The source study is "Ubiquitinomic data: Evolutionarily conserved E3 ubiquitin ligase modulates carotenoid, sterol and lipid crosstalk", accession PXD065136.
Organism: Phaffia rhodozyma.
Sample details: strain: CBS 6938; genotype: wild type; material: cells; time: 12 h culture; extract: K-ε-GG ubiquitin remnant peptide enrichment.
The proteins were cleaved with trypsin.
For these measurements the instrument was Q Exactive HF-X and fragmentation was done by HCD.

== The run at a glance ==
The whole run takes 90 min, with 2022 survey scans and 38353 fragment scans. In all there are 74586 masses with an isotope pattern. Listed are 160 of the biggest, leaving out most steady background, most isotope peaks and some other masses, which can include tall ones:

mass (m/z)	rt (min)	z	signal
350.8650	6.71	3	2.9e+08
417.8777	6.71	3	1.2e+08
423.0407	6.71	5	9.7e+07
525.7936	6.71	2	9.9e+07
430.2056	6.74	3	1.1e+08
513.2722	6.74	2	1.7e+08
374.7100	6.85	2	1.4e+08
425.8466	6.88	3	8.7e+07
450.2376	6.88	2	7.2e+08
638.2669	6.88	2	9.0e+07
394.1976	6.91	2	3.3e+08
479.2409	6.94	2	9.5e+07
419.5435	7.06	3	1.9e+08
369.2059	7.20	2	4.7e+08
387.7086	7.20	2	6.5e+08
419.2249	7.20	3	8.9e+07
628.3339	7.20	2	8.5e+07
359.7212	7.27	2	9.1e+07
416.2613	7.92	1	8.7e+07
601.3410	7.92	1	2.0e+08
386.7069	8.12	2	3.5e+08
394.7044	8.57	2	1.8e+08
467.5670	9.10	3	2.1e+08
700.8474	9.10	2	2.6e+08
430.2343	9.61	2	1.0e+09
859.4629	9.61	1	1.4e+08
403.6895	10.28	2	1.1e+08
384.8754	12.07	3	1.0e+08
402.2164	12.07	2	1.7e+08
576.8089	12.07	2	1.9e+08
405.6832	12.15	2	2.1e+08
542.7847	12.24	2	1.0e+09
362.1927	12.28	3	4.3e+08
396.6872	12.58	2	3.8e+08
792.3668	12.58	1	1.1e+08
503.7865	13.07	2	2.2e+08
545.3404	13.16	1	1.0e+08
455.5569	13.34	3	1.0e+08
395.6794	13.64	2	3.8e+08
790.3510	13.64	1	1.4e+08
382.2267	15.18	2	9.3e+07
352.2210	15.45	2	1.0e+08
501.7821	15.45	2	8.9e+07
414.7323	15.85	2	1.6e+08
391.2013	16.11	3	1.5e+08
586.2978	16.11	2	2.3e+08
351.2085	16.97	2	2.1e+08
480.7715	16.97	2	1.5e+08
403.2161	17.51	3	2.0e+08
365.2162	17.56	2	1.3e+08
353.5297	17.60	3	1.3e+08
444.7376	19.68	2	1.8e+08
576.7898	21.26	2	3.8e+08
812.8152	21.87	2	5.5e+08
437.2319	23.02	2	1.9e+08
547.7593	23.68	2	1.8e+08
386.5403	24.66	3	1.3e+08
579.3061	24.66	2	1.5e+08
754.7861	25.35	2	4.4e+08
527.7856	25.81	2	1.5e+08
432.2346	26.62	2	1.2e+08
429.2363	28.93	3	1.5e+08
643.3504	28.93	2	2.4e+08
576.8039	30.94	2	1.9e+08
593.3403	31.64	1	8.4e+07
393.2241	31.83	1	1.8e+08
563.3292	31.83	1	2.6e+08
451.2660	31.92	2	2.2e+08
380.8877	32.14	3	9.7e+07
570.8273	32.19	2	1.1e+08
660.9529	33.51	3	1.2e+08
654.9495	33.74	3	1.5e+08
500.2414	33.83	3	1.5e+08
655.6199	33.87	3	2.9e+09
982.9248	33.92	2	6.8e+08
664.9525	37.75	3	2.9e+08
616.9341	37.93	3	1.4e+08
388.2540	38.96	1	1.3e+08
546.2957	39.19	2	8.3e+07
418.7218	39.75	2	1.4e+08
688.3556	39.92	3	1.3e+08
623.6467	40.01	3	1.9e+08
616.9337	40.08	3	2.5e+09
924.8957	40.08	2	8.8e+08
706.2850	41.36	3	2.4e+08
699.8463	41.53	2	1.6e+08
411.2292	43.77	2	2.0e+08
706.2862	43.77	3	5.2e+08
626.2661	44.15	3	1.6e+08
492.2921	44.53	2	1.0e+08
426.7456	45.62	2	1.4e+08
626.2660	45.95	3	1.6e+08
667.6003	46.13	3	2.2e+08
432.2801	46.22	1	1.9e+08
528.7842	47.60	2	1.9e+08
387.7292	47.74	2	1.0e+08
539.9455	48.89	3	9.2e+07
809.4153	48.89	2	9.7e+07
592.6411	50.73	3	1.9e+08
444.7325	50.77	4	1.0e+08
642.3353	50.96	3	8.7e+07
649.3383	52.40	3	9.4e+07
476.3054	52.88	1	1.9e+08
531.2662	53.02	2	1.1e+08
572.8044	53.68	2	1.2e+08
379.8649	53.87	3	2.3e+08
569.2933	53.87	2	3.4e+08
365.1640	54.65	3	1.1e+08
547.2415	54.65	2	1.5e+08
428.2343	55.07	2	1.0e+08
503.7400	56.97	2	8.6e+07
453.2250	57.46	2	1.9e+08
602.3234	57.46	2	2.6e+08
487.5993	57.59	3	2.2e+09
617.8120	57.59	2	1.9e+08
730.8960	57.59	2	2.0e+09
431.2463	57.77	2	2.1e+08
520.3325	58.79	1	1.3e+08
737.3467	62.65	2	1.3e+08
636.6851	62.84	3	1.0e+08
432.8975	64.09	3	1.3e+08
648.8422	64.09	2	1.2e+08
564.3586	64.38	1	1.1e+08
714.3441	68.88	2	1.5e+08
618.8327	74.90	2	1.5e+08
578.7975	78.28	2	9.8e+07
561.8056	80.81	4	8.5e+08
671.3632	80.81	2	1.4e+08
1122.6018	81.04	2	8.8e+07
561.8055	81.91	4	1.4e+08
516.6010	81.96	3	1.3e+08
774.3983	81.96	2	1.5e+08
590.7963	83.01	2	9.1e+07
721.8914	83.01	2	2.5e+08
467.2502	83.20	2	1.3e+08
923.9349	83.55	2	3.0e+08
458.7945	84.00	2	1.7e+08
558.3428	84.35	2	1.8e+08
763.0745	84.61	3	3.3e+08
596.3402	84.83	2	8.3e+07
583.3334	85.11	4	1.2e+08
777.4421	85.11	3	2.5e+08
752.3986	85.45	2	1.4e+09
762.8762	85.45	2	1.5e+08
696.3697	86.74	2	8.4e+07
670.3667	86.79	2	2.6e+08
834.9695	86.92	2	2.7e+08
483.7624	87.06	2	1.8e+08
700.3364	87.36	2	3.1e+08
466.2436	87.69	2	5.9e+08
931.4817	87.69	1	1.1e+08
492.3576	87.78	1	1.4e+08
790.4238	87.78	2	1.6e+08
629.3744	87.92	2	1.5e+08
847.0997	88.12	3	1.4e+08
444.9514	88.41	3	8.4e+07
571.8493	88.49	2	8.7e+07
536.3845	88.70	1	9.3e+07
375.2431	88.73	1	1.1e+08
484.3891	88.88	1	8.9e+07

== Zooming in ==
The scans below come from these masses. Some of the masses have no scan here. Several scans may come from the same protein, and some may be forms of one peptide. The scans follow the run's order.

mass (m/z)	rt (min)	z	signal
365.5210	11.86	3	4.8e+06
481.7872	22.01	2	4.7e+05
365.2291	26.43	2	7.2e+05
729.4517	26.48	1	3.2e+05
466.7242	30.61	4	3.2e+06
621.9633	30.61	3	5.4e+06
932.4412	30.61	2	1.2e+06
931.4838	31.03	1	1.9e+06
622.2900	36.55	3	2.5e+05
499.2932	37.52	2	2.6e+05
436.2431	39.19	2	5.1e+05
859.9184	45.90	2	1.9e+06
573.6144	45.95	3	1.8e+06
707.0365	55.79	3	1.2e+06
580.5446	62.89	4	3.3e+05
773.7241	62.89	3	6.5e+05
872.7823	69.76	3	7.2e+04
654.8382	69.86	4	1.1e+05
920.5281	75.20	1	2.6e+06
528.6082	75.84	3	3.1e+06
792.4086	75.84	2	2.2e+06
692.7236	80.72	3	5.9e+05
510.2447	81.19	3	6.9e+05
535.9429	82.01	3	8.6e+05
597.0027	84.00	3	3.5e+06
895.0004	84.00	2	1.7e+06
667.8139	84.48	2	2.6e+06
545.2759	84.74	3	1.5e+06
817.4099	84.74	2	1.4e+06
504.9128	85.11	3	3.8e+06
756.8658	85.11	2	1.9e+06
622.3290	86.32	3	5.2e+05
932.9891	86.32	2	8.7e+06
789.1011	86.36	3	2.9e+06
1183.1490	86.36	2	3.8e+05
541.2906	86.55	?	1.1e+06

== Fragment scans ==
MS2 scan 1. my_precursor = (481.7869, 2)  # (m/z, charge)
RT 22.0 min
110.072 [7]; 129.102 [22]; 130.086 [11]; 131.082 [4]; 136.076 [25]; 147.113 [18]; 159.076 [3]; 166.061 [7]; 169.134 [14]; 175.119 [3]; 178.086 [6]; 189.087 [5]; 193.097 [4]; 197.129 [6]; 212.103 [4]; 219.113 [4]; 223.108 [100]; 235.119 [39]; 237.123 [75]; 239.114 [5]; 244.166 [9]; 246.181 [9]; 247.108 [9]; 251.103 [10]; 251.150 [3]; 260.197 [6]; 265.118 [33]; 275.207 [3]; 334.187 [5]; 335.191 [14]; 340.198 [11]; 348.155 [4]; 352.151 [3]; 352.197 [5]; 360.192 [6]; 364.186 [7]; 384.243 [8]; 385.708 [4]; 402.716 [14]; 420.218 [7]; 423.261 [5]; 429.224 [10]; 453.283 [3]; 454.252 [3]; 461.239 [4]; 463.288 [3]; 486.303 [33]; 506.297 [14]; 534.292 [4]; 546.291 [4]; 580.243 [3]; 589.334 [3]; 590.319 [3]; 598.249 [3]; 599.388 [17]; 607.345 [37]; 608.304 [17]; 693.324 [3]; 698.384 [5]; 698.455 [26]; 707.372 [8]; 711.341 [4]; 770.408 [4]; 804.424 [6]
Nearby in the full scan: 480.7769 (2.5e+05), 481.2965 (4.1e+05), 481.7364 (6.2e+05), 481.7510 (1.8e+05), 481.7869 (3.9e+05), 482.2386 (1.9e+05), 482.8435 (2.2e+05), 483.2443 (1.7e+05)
Peak identities:
147.11  y1
275.21  y2
486.30  y4
599.39  y5
698.46  y6
265.12  b2
364.19  b3
129.10  y1-18
130.09  y1-17
247.11  b2-18
237.12  a2
340.20  PNK internal
453.28  LPNK internal
136.08  immonium Y
Plausible peptides:
* TYVLPNKK: secure

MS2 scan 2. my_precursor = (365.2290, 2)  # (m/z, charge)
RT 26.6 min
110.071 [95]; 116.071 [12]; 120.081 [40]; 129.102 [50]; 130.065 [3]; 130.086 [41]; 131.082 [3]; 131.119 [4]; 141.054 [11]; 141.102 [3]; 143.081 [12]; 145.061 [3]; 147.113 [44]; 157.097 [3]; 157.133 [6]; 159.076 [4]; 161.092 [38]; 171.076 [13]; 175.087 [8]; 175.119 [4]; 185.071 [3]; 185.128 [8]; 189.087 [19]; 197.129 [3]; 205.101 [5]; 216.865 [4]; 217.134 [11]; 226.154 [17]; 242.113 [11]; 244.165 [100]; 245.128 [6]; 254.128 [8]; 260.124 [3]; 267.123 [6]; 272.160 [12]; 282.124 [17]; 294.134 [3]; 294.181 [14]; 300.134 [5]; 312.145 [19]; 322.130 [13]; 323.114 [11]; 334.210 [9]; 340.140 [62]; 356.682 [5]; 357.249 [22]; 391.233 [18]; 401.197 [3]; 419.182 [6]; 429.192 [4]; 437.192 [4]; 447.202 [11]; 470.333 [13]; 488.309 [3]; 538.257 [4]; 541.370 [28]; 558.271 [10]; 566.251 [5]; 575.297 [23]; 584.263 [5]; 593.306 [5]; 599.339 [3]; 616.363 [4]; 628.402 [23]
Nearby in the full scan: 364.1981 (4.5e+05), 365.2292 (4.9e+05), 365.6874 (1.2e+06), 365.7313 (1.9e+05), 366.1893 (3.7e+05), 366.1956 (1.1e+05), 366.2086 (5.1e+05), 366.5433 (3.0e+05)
Peak identities:
147.11  y1
244.17  y2
357.25  y3
470.33  y4
541.37  y5
628.40  y6
189.09  b2
260.12  b3
129.10  y1-18
130.09  y1-17
226.15  y2-18
171.08  b2-18
242.11  b3-18
161.09  a2
272.16  SAI internal
Plausible peptides:
* TSAILPK: secure

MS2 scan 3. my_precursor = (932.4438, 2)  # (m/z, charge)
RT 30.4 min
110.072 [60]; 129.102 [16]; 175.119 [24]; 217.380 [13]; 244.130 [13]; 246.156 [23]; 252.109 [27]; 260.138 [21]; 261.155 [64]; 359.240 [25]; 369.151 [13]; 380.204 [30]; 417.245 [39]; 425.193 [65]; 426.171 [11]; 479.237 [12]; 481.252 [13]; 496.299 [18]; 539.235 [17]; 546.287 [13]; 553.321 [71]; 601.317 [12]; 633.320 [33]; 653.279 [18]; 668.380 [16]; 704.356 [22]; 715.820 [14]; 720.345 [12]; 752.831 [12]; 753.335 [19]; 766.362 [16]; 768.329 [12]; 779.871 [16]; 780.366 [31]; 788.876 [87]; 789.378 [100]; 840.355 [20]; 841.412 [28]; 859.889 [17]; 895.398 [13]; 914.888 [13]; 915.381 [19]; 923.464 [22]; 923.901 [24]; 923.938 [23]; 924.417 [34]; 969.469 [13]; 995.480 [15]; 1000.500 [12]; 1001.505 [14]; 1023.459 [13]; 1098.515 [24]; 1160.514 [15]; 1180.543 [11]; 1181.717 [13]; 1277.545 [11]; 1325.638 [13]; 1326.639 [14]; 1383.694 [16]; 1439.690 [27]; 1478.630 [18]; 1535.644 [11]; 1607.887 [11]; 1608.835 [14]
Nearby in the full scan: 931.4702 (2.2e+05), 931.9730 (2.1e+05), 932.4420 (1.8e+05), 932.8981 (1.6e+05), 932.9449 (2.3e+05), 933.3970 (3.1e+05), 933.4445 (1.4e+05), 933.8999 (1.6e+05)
Peak identities:
261.16  y2
417.25  y4
546.29  y5
633.32  y6
704.36  y7
841.41  y8
969.47  y9
1098.52  y10
1325.64  y12
1439.69  y13
720.35  y13^2
788.88  y14^2
425.19  b3
539.24  b4
653.28  b5
766.36  b6
895.40  b7
1023.46  b8
1160.51  b9
752.83  b13^2
129.10  y1-18
244.13  y2-17
779.87  y14-18^2
780.37  y14-17^2
260.14  a2
252.11  HN internal
479.24  HNNI internal
110.07  immonium H
753.34  b13^2 iso1
789.38  y14^2 iso1
1326.64  y12 iso1
Plausible peptides:
* TWHNNIEQHASEGVNK: secure

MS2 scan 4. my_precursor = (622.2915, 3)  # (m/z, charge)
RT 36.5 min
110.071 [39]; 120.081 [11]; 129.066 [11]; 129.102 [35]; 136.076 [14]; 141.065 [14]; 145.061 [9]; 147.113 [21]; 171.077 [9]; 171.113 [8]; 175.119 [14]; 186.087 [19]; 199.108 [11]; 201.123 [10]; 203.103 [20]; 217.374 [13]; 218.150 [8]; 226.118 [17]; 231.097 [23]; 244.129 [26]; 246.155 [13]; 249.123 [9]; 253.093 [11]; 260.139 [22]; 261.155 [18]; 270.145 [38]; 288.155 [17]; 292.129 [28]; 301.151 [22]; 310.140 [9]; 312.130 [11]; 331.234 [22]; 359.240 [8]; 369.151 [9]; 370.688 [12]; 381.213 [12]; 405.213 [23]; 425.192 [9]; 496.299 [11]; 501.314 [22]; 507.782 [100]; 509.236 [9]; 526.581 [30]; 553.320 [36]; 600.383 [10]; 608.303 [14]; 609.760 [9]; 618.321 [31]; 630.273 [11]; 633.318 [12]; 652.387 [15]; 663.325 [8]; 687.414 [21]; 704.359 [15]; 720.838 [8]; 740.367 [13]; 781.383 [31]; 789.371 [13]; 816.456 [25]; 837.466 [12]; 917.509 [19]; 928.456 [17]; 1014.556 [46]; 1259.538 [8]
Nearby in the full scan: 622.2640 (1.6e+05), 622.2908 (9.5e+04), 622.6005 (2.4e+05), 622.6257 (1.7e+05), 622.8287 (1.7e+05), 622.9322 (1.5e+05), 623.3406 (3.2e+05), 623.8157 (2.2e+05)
Compared with scan 3, the neutral mass is about 0.98 Da heavier. Shared peaks include scan 3's b3, y2, y6 and y7. Moved by the same mass, divided by the ion's charge: scan 3's y13^2 to 720.84, y14^2 to 789.37.
Peak identities:
147.11  y1
261.16  y2
633.32  y6
704.36  y7
663.33  y12^2
720.84  y13^2
789.37  y14^2
526.58  y14^3
425.19  b3
129.10  y1-18
244.13  y2-17
260.14  a2
110.07  immonium H
Plausible peptides:
* TWHN(+0.98)NIEQHASEGVNK: favoured
* TWHNN(+0.98)IEQHASEGVNK: outside chance

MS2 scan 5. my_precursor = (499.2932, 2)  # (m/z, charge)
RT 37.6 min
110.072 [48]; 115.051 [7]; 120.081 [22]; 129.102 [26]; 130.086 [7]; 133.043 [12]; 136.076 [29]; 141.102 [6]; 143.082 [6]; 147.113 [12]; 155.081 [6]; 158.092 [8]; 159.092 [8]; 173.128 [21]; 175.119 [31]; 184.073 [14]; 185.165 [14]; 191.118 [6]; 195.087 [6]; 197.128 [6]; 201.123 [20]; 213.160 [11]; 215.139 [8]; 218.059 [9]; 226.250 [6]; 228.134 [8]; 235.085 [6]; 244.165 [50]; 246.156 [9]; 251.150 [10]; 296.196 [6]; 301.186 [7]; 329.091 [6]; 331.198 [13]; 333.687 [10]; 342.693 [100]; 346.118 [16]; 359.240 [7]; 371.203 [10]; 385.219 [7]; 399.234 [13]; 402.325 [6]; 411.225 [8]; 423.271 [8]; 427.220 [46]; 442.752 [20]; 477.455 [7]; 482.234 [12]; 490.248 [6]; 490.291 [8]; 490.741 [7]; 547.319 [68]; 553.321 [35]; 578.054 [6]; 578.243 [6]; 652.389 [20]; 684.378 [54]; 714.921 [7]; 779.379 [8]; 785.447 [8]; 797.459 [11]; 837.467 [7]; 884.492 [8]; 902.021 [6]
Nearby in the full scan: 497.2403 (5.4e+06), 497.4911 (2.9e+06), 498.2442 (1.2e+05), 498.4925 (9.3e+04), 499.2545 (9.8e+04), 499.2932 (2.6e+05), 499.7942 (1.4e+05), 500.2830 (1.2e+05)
Peak identities:
175.12  y1
547.32  y5
684.38  y6
342.69  y6^2
797.46  y7
399.23  y7^2
884.49  y8
442.75  y8^2
201.12  b2
158.09  y1-17
333.69  y6-18^2
296.20  b3-18
173.13  a2
195.09  HG internal
197.13  TL-18 internal
215.14  TL internal
251.15  IH internal
110.07  immonium H
Plausible peptides:
* LSIHGTTLR: secure

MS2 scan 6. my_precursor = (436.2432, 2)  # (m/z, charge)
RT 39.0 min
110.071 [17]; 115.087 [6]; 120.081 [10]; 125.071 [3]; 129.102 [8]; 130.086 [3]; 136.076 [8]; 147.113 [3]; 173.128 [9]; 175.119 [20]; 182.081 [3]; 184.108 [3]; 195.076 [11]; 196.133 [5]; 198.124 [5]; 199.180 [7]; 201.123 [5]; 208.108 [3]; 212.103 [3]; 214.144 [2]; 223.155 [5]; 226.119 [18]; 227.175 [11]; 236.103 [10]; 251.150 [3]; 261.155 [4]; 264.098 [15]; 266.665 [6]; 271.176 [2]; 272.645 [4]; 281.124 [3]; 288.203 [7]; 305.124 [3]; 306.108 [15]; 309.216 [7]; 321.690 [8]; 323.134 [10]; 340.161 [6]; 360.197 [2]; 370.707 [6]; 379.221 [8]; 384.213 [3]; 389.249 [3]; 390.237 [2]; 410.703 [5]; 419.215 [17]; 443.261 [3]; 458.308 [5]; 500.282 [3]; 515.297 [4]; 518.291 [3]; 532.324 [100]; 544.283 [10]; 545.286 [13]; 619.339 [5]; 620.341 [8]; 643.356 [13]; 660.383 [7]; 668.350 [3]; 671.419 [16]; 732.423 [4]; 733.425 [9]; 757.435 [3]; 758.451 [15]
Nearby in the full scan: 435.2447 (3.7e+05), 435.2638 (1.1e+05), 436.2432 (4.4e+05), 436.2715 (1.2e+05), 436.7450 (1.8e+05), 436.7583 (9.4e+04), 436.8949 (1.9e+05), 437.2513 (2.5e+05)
Peak identities:
175.12  y1
288.20  y2
532.32  y4
266.67  y4^2
660.38  y5
757.44  y6
379.22  y6^2
212.10  b2
340.16  b3
271.18  y2-17
515.30  y4-17
643.36  y5-17
370.71  y6-17^2
195.08  b2-17
323.13  b3-17
184.11  a2
198.12  PQ-28 internal
226.12  PQ internal
120.08  immonium F
Plausible peptides:
* NPQPFLR: secure

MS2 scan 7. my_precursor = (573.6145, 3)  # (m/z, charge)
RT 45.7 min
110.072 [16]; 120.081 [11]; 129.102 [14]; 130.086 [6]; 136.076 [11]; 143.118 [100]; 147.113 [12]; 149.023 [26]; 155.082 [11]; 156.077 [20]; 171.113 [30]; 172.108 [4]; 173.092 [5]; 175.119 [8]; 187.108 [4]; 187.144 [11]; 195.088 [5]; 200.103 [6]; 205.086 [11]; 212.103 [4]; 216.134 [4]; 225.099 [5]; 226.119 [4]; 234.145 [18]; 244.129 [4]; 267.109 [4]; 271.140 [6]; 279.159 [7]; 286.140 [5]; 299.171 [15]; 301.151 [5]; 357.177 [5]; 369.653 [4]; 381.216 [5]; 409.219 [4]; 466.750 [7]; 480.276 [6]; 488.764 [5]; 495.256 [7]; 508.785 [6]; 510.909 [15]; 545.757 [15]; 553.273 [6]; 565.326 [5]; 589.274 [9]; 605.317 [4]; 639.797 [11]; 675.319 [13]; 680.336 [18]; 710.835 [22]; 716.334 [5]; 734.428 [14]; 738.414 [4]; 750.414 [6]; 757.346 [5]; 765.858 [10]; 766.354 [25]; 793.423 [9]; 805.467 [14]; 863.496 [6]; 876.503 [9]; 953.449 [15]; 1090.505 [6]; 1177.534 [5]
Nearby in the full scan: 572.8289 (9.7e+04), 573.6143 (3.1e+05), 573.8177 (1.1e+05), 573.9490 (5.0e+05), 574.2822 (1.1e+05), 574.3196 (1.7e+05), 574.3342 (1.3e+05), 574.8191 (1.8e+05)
Peak identities:
147.11  y1
234.15  y2
381.22  y3
495.26  y4
680.34  y6
793.42  y7
953.45  y8
1090.51  y9
545.76  y9^2
1177.53  y10
589.27  y10^2
639.80  y11^2
675.32  y12^2
710.84  y13^2
171.11  b2
299.17  b3
129.10  y1-18
130.09  y1-17
216.13  y2-18
765.86  y14-18^2
766.35  y14-17^2
143.12  a2
155.08  AT-18 internal
172.11  QA-28 internal
173.09  AT internal
200.10  QA internal
225.10  SH internal
226.12  AAT-18 internal
244.13  AAT internal
271.14  QAA internal
110.07  immonium H
120.08  immonium F
Plausible peptides:
* GIQAATSHC(+57.02)LGQNFSK: secure

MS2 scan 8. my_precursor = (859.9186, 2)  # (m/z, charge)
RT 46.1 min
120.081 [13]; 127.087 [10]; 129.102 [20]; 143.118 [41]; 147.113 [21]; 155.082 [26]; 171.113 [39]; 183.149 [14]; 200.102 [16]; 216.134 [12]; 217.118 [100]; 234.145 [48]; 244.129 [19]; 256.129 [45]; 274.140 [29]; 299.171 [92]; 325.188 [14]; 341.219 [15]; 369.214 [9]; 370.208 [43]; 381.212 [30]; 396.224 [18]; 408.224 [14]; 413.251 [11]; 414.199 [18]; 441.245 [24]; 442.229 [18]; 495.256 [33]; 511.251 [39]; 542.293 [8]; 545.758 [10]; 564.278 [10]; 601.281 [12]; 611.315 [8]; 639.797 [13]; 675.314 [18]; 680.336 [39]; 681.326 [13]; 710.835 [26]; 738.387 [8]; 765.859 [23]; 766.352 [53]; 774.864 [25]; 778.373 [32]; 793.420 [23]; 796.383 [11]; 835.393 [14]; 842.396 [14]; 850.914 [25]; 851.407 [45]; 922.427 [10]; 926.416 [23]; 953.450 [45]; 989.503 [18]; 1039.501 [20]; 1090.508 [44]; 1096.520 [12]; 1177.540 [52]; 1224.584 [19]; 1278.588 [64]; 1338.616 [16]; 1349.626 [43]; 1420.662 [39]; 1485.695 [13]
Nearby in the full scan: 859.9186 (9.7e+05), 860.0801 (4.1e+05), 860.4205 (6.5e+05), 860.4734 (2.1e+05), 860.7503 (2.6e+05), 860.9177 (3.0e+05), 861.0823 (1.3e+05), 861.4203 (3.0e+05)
Same neutral mass as scan 7, at another charge and at about the same time. The peaks in common include that scan's y7, y8, y9, y9^2, y10, y11^2, y12^2 and y13^2.
Peak identities:
147.11  y1
234.15  y2
381.21  y3
495.26  y4
680.34  y6
793.42  y7
953.45  y8
1090.51  y9
545.76  y9^2
1177.54  y10
1278.59  y11
639.80  y11^2
1349.63  y12
675.31  y12^2
1420.66  y13
710.84  y13^2
774.86  y14^2
171.11  b2
299.17  b3
370.21  b4
441.25  b5
542.29  b6
926.42  b9
1039.50  b10
1096.52  b11
1224.58  b12
1338.62  b13
1485.70  b14
129.10  y1-18
216.13  y2-18
217.12  y2-17
765.86  y14-18^2
766.35  y14-17^2
611.32  b7-18
511.25  b10-18^2
143.12  a2
413.25  a5
850.91  precursor-18^2
851.41  precursor-17^2
200.10  QA internal
244.13  AAT internal
120.08  immonium F
Plausible peptides:
* GIQAATSHC(+57.02)LGQNFSK: secure

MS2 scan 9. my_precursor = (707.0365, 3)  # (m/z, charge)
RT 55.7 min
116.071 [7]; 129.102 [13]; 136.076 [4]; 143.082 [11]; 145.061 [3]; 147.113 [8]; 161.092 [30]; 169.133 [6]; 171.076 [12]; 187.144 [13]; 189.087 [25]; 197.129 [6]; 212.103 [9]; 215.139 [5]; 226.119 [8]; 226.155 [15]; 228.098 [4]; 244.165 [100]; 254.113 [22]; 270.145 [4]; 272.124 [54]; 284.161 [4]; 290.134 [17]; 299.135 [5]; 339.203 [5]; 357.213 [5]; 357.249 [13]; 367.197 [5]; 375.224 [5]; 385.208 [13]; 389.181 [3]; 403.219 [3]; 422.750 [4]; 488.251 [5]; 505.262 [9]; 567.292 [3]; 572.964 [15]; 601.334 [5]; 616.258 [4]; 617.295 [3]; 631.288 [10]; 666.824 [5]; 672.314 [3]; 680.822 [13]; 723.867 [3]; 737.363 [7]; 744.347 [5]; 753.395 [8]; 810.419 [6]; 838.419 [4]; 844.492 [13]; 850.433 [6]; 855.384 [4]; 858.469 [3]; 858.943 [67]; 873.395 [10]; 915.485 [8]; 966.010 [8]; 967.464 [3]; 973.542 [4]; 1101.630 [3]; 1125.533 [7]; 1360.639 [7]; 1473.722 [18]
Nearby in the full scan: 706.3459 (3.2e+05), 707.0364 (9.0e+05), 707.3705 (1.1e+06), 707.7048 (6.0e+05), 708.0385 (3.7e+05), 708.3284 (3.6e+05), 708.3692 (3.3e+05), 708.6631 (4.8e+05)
Peak identities:
147.11  y1
244.17  y2
357.25  y3
844.49  y7
422.75  y7^2
973.54  y8
1101.63  y9
753.40  y13^2
810.42  y14^2
858.94  y15^2
915.49  y16^2
966.01  y17^2
189.09  b2
290.13  b3
403.22  b4
129.10  y1-18
226.16  y2-18
850.43  y15-17^2
171.08  b2-18
272.12  b3-18
385.21  b4-18
161.09  a2
375.22  a4
187.14  TL-28 internal
197.13  TL-18 internal
212.10  PN internal
215.14  TL internal
226.12  PQ internal
299.14  PNS internal
389.18  PQY internal
488.25  PQYV internal
601.33  PQYVI internal
616.26  PNSTSE internal
136.08  immonium Y
Plausible peptides:
* TSTLPNSTSEKEPQYVIPK: secure

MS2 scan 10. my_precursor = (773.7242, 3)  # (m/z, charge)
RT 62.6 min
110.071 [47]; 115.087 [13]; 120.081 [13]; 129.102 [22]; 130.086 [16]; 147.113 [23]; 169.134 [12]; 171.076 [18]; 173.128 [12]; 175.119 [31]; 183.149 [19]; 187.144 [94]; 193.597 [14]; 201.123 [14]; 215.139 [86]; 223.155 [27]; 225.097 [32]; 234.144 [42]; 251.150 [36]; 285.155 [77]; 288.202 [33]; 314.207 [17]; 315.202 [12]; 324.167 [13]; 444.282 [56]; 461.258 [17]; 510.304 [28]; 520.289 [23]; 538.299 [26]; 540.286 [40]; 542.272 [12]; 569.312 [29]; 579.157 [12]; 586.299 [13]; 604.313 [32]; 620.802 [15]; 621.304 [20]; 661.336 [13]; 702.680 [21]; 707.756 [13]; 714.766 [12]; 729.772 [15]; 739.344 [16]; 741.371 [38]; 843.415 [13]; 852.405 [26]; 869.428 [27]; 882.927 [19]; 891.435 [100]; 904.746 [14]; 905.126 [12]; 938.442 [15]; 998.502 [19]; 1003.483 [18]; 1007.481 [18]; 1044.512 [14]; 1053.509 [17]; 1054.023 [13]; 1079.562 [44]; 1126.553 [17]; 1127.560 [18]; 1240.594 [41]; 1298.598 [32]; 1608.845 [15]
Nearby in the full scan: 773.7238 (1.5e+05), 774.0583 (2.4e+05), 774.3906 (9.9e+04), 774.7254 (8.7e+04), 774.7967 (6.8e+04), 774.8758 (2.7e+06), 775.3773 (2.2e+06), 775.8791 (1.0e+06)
Peak identities:
147.11  y1
234.14  y2
444.28  y4
604.31  y5
741.37  y6
869.43  y7
1079.56  y9
540.29  y9^2
661.34  y11^2
891.44  y15^2
1003.48  y17^2
215.14  b2
314.21  b3
538.30  b5
998.50  b9
1126.55  b10
1240.59  b11
620.80  b11^2
938.44  b16^2
129.10  y1-18
130.09  y1-17
586.30  y5-18
852.41  y7-17
882.93  y15-17^2
520.29  b5-18
187.14  a2
510.30  a5
173.13  LS-28 internal
201.12  LS internal
225.10  SH internal
324.17  VSH internal
110.07  immonium H
120.08  immonium F
621.30  b11^2 iso1
1127.56  b10 iso1
Plausible peptides:
* TLVSHPTFDQNPIQHC(+57.02)PLSK: secure

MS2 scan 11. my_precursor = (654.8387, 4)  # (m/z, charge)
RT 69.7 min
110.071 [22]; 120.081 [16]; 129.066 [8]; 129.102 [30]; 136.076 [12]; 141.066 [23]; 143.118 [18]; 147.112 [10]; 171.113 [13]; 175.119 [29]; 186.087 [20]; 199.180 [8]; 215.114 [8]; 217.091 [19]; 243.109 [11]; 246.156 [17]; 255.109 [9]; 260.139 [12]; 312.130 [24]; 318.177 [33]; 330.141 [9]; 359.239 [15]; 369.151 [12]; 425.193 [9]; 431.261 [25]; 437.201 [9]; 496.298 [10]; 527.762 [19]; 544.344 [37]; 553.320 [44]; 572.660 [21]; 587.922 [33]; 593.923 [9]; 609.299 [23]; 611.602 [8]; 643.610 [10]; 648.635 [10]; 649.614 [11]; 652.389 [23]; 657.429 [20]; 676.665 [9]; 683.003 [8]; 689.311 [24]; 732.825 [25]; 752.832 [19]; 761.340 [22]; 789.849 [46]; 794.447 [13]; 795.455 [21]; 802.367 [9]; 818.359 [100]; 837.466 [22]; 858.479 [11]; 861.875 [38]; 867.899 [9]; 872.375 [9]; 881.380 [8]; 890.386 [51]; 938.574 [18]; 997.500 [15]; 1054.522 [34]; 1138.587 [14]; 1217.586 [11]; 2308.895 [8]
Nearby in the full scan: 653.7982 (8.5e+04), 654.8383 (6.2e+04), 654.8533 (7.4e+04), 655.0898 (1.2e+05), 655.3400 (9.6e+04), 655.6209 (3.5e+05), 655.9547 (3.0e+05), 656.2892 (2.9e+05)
Peak identities:
147.11  y1
318.18  y3
431.26  y4
544.34  y5
657.43  y6
425.19  b3
752.83  b13^2
802.37  b14^2
129.10  y1-18
260.14  a2
110.07  immonium H
Plausible peptides:
* TWHNNIEQHASEGVNK(+114.04)ILIGNK: probable
Another precursor seems to contribute: GGAGSGGGSC(+57.02)YGC(+57.02)GQVGHLAR [z=3] - y1 175.12, b3 186.09, b4 243.11, y2 246.16, b5 330.14, y3 359.24, y4 496.30, y5 553.32, y6 652.39, y8 837.47, y9 997.50, y10 1054.52, y11 1217.59

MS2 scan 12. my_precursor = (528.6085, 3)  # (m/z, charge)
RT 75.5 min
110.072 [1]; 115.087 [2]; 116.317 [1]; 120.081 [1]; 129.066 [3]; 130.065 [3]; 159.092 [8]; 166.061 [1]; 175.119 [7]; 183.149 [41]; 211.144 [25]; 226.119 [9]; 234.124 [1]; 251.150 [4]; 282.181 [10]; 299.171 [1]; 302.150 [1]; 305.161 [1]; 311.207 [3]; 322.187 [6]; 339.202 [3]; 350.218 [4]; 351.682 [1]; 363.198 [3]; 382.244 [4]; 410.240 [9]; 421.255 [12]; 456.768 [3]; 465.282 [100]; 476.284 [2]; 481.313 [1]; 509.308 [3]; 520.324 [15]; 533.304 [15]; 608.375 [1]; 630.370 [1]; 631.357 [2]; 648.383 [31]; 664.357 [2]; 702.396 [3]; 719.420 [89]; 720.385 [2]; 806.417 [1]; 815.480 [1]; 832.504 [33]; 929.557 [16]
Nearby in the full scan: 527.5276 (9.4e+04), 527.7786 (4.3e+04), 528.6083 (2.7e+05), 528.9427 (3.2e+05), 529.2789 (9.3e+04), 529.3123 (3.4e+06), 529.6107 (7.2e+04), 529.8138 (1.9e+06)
Peak identities:
175.12  y1
363.20  y3
476.28  y4
533.30  y5
806.42  y7
251.15  b2
350.22  b3
664.36  b5
351.68  y6-17^2
110.07  immonium H
159.09  immonium W
Plausible peptides:
* IHVWQNSWGLSTR: probable
Another precursor seems to contribute: GAPLAQVVFR [z=2] - b2 129.07, b3 226.12, y2 322.19, b4 339.20, b5 410.24, y3 421.26, y4 520.32, y5 648.38, y6 719.42, y7 832.50, y8 929.56

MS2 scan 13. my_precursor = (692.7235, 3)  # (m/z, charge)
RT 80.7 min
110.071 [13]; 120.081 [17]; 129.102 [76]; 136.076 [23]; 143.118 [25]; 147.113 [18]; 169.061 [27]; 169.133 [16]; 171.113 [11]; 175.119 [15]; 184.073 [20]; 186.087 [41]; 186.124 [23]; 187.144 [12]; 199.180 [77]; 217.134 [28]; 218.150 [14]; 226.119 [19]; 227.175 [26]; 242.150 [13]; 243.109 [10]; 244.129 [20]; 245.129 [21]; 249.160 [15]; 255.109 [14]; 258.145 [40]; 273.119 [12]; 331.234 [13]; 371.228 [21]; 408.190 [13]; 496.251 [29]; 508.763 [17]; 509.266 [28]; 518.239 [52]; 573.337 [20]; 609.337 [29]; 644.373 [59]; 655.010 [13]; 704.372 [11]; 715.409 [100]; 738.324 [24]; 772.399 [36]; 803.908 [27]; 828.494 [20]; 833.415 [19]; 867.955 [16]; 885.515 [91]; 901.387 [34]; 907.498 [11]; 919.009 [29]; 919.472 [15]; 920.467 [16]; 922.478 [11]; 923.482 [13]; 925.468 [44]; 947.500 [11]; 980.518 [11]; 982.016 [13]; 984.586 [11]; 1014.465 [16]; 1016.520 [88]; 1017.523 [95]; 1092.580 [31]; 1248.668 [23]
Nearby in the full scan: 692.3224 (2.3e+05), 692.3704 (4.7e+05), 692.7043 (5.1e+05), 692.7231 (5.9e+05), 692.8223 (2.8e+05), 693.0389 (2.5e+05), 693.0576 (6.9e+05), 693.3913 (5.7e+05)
Peak identities:
147.11  y1
218.15  y2
331.23  y3
573.34  y5
644.37  y6
715.41  y7
828.49  y8
885.52  y9
984.59  y10
186.09  b2
273.12  b3
1092.58  b12
1248.67  b14
129.10  y1-18
169.06  b2-17
255.11  b3-18
947.50  b10-17
242.15  GIA internal
110.07  immonium H
Plausible peptides:
* GQSVLIHTGAGAVGIAANQLAK: secure
Another precursor seems to contribute: ILDKFEQGKPFYLYTGR [z=3] - y1 175.12, b2 227.18, y4 496.25, y5 609.34, y6 772.40, y7 919.47, y8 1016.52

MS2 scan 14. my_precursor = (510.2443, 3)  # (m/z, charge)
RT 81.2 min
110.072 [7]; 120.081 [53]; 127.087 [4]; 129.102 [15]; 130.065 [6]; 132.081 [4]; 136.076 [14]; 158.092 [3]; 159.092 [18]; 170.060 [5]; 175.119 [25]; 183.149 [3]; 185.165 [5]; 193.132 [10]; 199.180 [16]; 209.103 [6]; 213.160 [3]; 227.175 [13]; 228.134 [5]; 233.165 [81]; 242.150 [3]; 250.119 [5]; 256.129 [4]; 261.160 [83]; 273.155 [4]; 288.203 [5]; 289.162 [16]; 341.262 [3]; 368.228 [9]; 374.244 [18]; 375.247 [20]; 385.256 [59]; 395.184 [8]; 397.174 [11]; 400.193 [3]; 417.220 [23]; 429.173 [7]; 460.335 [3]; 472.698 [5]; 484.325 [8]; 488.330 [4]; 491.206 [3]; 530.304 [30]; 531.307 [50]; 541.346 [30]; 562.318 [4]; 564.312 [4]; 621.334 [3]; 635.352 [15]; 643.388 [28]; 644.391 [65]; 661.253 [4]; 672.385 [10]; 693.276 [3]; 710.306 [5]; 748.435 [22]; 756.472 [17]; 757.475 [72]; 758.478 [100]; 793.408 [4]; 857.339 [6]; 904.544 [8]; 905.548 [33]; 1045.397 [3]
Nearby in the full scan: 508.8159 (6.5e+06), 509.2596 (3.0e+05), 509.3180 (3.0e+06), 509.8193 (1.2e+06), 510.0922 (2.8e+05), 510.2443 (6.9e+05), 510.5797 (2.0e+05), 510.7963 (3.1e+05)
Peak identities:
175.12  y1
288.20  y2
385.26  y3
193.13  y3^2
484.33  y4
541.35  y5
672.39  y6
395.18  b3
710.31  b5
857.34  b6
429.17  b6^2
1045.40  b8
158.09  y1-17
368.23  y3-17
110.07  immonium H
159.09  immonium W
Plausible peptides:
* WAHWEM(+15.99)MGVPLR: secure

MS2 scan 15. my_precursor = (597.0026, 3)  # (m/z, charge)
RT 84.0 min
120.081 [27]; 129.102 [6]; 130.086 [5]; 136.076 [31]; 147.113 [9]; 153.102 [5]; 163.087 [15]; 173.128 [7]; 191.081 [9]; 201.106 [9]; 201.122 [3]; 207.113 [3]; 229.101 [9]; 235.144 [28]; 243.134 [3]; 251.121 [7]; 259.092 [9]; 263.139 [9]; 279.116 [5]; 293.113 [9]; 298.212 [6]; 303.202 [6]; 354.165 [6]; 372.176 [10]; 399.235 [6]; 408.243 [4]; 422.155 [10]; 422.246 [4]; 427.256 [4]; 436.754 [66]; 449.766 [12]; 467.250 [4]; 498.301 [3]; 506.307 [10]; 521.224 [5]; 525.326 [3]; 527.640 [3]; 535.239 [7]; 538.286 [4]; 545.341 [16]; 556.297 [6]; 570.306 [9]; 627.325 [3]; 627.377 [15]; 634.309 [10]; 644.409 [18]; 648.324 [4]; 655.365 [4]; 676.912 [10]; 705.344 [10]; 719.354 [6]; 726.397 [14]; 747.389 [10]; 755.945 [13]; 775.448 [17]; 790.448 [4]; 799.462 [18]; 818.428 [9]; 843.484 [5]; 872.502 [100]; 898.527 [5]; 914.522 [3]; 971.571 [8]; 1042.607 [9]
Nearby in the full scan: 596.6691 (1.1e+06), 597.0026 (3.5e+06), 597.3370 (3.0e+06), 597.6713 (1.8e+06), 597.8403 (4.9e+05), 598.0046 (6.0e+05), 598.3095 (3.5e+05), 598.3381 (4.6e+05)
Peak identities:
147.11  y1
303.20  y3
545.34  y4
644.41  y5
775.45  y6
872.50  y7
436.75  y7^2
971.57  y8
1042.61  y9
263.14  b2
521.22  b4
634.31  b5
747.39  b6
818.43  b7
129.10  y1-18
130.09  y1-17
627.38  y5-17
235.14  a2
201.11  PM-28 internal
229.10  PM internal
243.13  EL internal
259.09  EE internal
293.11  YE internal
298.21  LLA internal
354.17  EEL-18 internal
372.18  EEL internal
399.24  VK(+114.04)G internal
422.16  YEE internal
427.26  ELLA internal
498.30  VK(+114.04)GV internal
535.24  YEEL internal
570.31  PMVK(+114.04) internal
627.33  PMVK(+114.04)G internal
726.40  PMVK(+114.04)GV internal
136.08  immonium Y
Plausible peptides:
* VYEELLAVPMVK(+114.04)GVK: secure

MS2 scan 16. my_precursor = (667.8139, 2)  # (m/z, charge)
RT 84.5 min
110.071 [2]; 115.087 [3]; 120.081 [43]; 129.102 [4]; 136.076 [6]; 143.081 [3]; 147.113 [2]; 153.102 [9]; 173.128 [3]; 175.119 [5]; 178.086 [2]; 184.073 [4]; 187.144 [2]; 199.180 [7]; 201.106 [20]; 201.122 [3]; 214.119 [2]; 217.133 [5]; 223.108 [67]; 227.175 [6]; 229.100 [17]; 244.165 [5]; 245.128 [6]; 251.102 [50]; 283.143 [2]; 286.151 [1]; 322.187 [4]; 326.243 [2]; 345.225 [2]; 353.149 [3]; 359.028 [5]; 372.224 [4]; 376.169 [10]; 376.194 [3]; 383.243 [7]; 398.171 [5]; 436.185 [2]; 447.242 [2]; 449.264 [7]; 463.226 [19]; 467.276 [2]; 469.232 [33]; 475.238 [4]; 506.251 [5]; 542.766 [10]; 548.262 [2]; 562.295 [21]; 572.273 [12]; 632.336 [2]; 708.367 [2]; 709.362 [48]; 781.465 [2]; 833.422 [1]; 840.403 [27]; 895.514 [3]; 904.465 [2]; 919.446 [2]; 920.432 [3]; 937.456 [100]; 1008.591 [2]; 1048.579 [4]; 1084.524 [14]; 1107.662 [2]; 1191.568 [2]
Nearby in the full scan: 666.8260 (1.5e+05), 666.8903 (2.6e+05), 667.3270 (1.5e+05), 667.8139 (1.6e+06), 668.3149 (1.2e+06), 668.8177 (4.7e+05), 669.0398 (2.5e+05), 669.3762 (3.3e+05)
Peak identities:
175.12  y1
376.19  y3
463.23  y4
562.30  y5
709.36  y6
840.40  y7
937.46  y8
469.23  y8^2
1084.52  y9
542.77  y9^2
251.10  b2
398.17  b3
919.45  y8-18
920.43  y8-17
223.11  a2
201.11  PM-28 internal
217.13  FP-28 internal
229.10  PM internal
245.13  FP internal
376.17  FPM internal
475.24  PMFV internal
120.08  immonium F
136.08  immonium Y
Plausible peptides:
* SYFPMFVSNSR: secure

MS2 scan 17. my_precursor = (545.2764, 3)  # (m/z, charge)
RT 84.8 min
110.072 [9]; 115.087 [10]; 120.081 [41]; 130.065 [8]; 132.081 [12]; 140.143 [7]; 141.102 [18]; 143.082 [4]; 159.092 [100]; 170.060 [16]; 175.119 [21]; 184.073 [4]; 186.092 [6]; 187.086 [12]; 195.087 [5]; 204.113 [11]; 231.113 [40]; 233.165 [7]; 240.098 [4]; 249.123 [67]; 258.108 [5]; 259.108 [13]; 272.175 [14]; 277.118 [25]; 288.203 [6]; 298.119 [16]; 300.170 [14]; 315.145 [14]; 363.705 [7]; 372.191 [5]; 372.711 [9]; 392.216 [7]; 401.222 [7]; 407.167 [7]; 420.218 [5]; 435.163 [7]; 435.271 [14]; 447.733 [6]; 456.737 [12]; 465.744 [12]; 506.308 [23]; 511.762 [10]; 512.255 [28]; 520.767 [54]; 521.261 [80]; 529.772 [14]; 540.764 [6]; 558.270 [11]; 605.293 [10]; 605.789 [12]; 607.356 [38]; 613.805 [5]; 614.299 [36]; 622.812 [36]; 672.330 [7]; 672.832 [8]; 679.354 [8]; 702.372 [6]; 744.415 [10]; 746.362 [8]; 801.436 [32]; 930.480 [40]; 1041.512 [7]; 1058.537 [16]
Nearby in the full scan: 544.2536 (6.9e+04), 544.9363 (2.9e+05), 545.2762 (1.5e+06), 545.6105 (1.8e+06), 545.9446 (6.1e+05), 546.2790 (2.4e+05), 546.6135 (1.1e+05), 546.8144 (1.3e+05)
Peak identities:
175.12  y1
288.20  y2
435.27  y3
506.31  y4
607.36  y5
744.42  y6
372.71  y6^2
801.44  y7
401.22  y7^2
930.48  y8
465.74  y8^2
1058.54  y9
529.77  y9^2
622.81  y10^2
679.35  y11^2
277.12  b2
363.71  y6-18^2
392.22  y7-18^2
456.74  y8-18^2
1041.51  y9-17
520.77  y9-18^2
521.26  y9-17^2
613.81  y10-18^2
614.30  y10-17^2
259.11  b2-18
372.19  b3-18
558.27  b4-18
249.12  a2
195.09  GH internal
240.10  QE-18 internal
258.11  QE internal
272.18  LW-28 internal
300.17  LW internal
315.15  WQ internal
110.07  immonium H
120.08  immonium F
159.09  immonium W
Plausible peptides:
* EFLWQEGHTAFLR: secure

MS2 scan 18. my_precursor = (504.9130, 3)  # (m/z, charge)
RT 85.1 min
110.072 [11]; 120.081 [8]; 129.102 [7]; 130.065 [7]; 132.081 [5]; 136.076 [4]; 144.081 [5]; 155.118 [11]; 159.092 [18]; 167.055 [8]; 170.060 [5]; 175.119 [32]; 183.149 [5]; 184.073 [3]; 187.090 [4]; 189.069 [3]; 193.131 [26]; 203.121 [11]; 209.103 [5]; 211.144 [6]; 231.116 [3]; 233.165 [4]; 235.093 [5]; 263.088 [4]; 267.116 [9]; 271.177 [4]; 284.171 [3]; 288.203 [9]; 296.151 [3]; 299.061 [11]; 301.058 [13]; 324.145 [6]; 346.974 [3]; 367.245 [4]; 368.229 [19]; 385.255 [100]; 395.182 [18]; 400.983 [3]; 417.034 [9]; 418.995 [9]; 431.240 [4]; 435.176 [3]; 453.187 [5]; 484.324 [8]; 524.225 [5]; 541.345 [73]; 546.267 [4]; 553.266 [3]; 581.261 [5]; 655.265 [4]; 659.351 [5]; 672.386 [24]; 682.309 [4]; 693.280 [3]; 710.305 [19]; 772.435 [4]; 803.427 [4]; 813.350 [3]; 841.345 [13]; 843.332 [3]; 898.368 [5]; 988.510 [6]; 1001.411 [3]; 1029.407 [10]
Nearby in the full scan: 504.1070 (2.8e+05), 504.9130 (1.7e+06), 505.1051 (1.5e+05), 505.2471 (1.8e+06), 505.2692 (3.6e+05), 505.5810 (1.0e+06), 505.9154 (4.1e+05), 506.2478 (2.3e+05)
Relative to scan 14, this peptide measures about 15.99 Da lighter. Recurring here: scan 14's b5, y1, y2, y3, y3^2, y4, y5 and y6. Moved by the same mass: that scan's b6 to 841.35, b8 to 1029.41.
Peak identities:
175.12  y1
288.20  y2
385.26  y3
193.13  y3^2
484.32  y4
541.35  y5
271.18  y5^2
672.39  y6
803.43  y7
395.18  b3
581.26  b4
710.31  b5
841.35  b6
1029.41  b8
367.25  y3-18
368.23  y3-17
553.27  a4
682.31  a5
813.35  a6
1001.41  a8
183.15  PL-28 internal
189.07  MG internal
209.10  AH internal
211.14  PL internal
235.09  MM-28 internal
263.09  MM internal
296.15  HW-28 internal
324.15  HW internal
435.18  HWE-18 internal
453.19  HWE internal
524.23  AHWE internal
110.07  immonium H
159.09  immonium W
Plausible peptides:
* WAHWEMMGVPLR: secure

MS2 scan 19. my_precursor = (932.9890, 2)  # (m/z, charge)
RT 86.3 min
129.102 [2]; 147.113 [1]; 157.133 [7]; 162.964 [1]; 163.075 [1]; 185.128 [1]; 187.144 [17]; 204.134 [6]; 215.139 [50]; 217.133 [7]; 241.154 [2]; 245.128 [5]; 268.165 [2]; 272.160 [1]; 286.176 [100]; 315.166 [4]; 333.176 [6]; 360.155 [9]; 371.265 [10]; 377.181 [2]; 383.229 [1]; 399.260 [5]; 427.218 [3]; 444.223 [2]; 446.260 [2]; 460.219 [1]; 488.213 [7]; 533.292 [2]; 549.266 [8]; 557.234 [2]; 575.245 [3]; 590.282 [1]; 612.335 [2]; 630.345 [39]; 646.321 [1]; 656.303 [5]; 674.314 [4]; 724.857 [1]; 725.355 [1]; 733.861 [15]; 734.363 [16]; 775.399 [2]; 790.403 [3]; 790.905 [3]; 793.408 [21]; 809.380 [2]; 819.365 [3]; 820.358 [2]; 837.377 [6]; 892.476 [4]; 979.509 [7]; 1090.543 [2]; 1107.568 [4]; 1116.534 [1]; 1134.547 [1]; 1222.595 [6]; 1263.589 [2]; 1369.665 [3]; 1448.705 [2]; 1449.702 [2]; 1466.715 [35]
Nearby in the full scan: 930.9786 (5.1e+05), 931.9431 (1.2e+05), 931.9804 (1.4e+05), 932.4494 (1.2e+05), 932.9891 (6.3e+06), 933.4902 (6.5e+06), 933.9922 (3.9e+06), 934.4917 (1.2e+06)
Peak identities:
147.11  y1
204.13  y2
333.18  y3
446.26  y4
533.29  y5
630.35  y6
793.41  y7
892.48  y8
979.51  y9
1107.57  y10
1222.60  y11
1369.67  y12
1466.72  y13
733.86  y13^2
790.40  y14^2
215.14  b2
286.18  b3
399.26  b4
129.10  y1-18
315.17  y3-18
612.34  y6-18
775.40  y7-18
1090.54  y10-17
1448.71  y13-18
724.86  y13-18^2
268.17  b3-18
187.14  a2
371.27  a4
157.13  LA-28 internal
185.13  LA internal
217.13  PF-28 internal
245.13  PF internal
360.16  PFD internal
427.22  PSIE internal
488.21  PFDQ internal
575.25  PFDQS internal
674.31  PFDQSV internal
725.36  y13-18^2 iso1
734.36  y13^2 iso1
790.91  y14^2 iso1
1449.70  y13-18 iso1
Plausible peptides:
* TLAIPFDQSVYPSIEGK: secure

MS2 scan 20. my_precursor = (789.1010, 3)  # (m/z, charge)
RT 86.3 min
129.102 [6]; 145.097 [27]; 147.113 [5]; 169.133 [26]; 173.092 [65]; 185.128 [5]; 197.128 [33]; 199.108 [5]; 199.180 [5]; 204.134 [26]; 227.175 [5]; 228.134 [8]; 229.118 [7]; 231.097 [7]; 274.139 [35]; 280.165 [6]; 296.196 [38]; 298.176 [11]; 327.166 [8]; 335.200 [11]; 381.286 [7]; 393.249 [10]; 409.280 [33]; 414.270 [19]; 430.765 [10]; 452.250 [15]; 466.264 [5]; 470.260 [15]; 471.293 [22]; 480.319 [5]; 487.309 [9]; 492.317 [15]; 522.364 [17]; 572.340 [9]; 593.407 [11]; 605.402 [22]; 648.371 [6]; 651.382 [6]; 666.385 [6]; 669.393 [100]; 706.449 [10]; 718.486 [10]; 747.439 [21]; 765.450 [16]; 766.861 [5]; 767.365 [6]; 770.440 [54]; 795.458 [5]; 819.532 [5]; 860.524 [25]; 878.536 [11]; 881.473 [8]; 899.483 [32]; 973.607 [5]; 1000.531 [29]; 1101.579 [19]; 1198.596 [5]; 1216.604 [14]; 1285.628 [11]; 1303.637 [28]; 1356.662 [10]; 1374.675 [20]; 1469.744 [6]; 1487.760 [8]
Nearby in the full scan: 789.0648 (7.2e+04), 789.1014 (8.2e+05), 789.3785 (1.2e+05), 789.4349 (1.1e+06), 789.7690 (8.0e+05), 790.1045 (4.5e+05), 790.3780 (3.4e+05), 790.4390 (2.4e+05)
Peak identities:
147.11  y1
204.13  y2
414.27  y4
471.29  y5
572.34  y6
669.39  y7
335.20  y7^2
770.44  y8
899.48  y9
1000.53  y10
1101.58  y11
1216.60  y12
1303.64  y13
1374.68  y14
1487.76  y15
173.09  b2
274.14  b3
470.26  b5
666.39  b7
765.45  b8
878.54  b9
129.10  y1-18
651.38  y7-18
881.47  y9-18
1198.60  y12-18
1285.63  y13-18
1356.66  y14-18
1469.74  y15-18
452.25  b5-18
648.37  b7-18
747.44  b8-18
860.52  b9-18
973.61  b10-18
145.10  a2
169.13  PV-28 internal
185.13  IA internal
197.13  PV internal
199.11  TP internal
199.18  II-28 internal
227.18  II internal
231.10  TE internal
280.17  TPV-18 internal
296.20  VPV internal
298.18  TPV internal
393.25  PVPV internal
409.28  PVVI internal
466.26  PTGPL internal
492.32  PVPVV internal
522.36  PVVII internal
605.40  PVPVVI internal
Plausible peptides:
* TATPVPVVIIASDTTETPTGPLGK: secure

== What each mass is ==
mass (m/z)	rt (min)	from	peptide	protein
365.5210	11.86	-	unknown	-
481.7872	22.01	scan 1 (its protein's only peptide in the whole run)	TYVLPNKK	protein-tyrosine-phosphatase (A0A0F7STD6) (rests on one peptide)
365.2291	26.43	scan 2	TSAILPK	proline--tRNA ligase (A0A0F7SWX8)
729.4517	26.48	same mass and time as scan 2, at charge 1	TSAILPK	proline--tRNA ligase (A0A0F7SWX8)
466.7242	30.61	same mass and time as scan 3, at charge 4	TWHNNIEQHASEGVNK	Rab-type small gtp-binding protein (A0A0F7SNR7)
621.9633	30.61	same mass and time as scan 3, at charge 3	TWHNNIEQHASEGVNK	Rab-type small gtp-binding protein (A0A0F7SNR7)
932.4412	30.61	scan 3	TWHNNIEQHASEGVNK	Rab-type small gtp-binding protein (A0A0F7SNR7)
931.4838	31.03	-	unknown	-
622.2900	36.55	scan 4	TWHN(+0.98)NIEQHASEGVNK (site uncertain)	Rab-type small gtp-binding protein (A0A0F7SNR7)
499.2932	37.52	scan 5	LSIHGTTLR	Quinone oxidoreductase (A0A0F7STW2)
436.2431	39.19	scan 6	NPQPFLR	proline--tRNA ligase (A0A0F7SWX8)
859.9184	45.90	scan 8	GIQAATSHC(+57.02)LGQNFSK	proline--tRNA ligase (A0A0F7SWX8)
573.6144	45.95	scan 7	GIQAATSHC(+57.02)LGQNFSK	proline--tRNA ligase (A0A0F7SWX8)
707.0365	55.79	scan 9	TSTLPNSTSEKEPQYVIPK	Quinone oxidoreductase (A0A0F7STW2)
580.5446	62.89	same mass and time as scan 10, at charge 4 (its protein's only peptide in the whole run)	TLVSHPTFDQNPIQHC(+57.02)PLSK	Trna-guanine transglycosylase (A0A0F7SR05) (rests on one peptide)
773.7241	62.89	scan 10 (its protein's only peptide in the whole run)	TLVSHPTFDQNPIQHC(+57.02)PLSK	Trna-guanine transglycosylase (A0A0F7SR05) (rests on one peptide)
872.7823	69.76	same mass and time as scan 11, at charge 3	TWHNNIEQHASEGVNK(+114.04)ILIGNK	Rab-type small gtp-binding protein (A0A0F7SNR7)
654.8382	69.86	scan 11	TWHNNIEQHASEGVNK(+114.04)ILIGNK	Rab-type small gtp-binding protein (A0A0F7SNR7)
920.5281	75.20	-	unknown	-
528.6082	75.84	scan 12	IHVWQNSWGLSTR	proline--tRNA ligase (A0A0F7SWX8)
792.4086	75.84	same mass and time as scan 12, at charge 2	IHVWQNSWGLSTR	proline--tRNA ligase (A0A0F7SWX8)
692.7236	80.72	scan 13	GQSVLIHTGAGAVGIAANQLAK	Quinone oxidoreductase (A0A0F7STW2)
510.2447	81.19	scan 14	WAHWEM(+15.99)MGVPLR	proline--tRNA ligase (A0A0F7SWX8)
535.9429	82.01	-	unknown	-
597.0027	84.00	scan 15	VYEELLAVPMVK(+114.04)GVK	proline--tRNA ligase (A0A0F7SWX8)
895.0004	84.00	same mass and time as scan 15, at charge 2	VYEELLAVPMVK(+114.04)GVK	proline--tRNA ligase (A0A0F7SWX8)
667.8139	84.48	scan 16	SYFPMFVSNSR	proline--tRNA ligase (A0A0F7SWX8)
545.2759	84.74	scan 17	EFLWQEGHTAFLR	proline--tRNA ligase (A0A0F7SWX8)
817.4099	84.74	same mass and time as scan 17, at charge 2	EFLWQEGHTAFLR	proline--tRNA ligase (A0A0F7SWX8)
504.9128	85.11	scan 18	WAHWEMMGVPLR	proline--tRNA ligase (A0A0F7SWX8)
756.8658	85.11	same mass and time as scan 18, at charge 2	WAHWEMMGVPLR	proline--tRNA ligase (A0A0F7SWX8)
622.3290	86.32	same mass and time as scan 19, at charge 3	TLAIPFDQSVYPSIEGK	proline--tRNA ligase (A0A0F7SWX8)
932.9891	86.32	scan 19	TLAIPFDQSVYPSIEGK	proline--tRNA ligase (A0A0F7SWX8)
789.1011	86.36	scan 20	TATPVPVVIIASDTTETPTGPLGK	proline--tRNA ligase (A0A0F7SWX8)
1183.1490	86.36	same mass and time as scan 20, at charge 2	TATPVPVVIIASDTTETPTGPLGK	proline--tRNA ligase (A0A0F7SWX8)
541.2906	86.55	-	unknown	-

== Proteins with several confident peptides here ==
- Scans 2, 6, 7, 8, 12, 14, 15, 16, 17, 18, 19 and 20: 10 peptides of proline--tRNA ligase (A0A0F7SWX8, Phaffia rhodozyma). These scans cover residues 59-82, 114-120, 276-286, 357-363, 366-378, 396-410, 435-450, 466-478, 555-566 and 684-700 of its 719 residues.
- Scans 3, 4 and 11: 2 peptides of Rab-type small gtp-binding protein (A0A0F7SNR7, Phaffia rhodozyma). These scans cover residues 102-123 of its 208 residues.
- Scans 5, 9 and 13: 3 peptides of Quinone oxidoreductase (A0A0F7STW2, Phaffia rhodozyma). These scans cover residues 50-68, 208-229 and 328-336 of its 409 residues.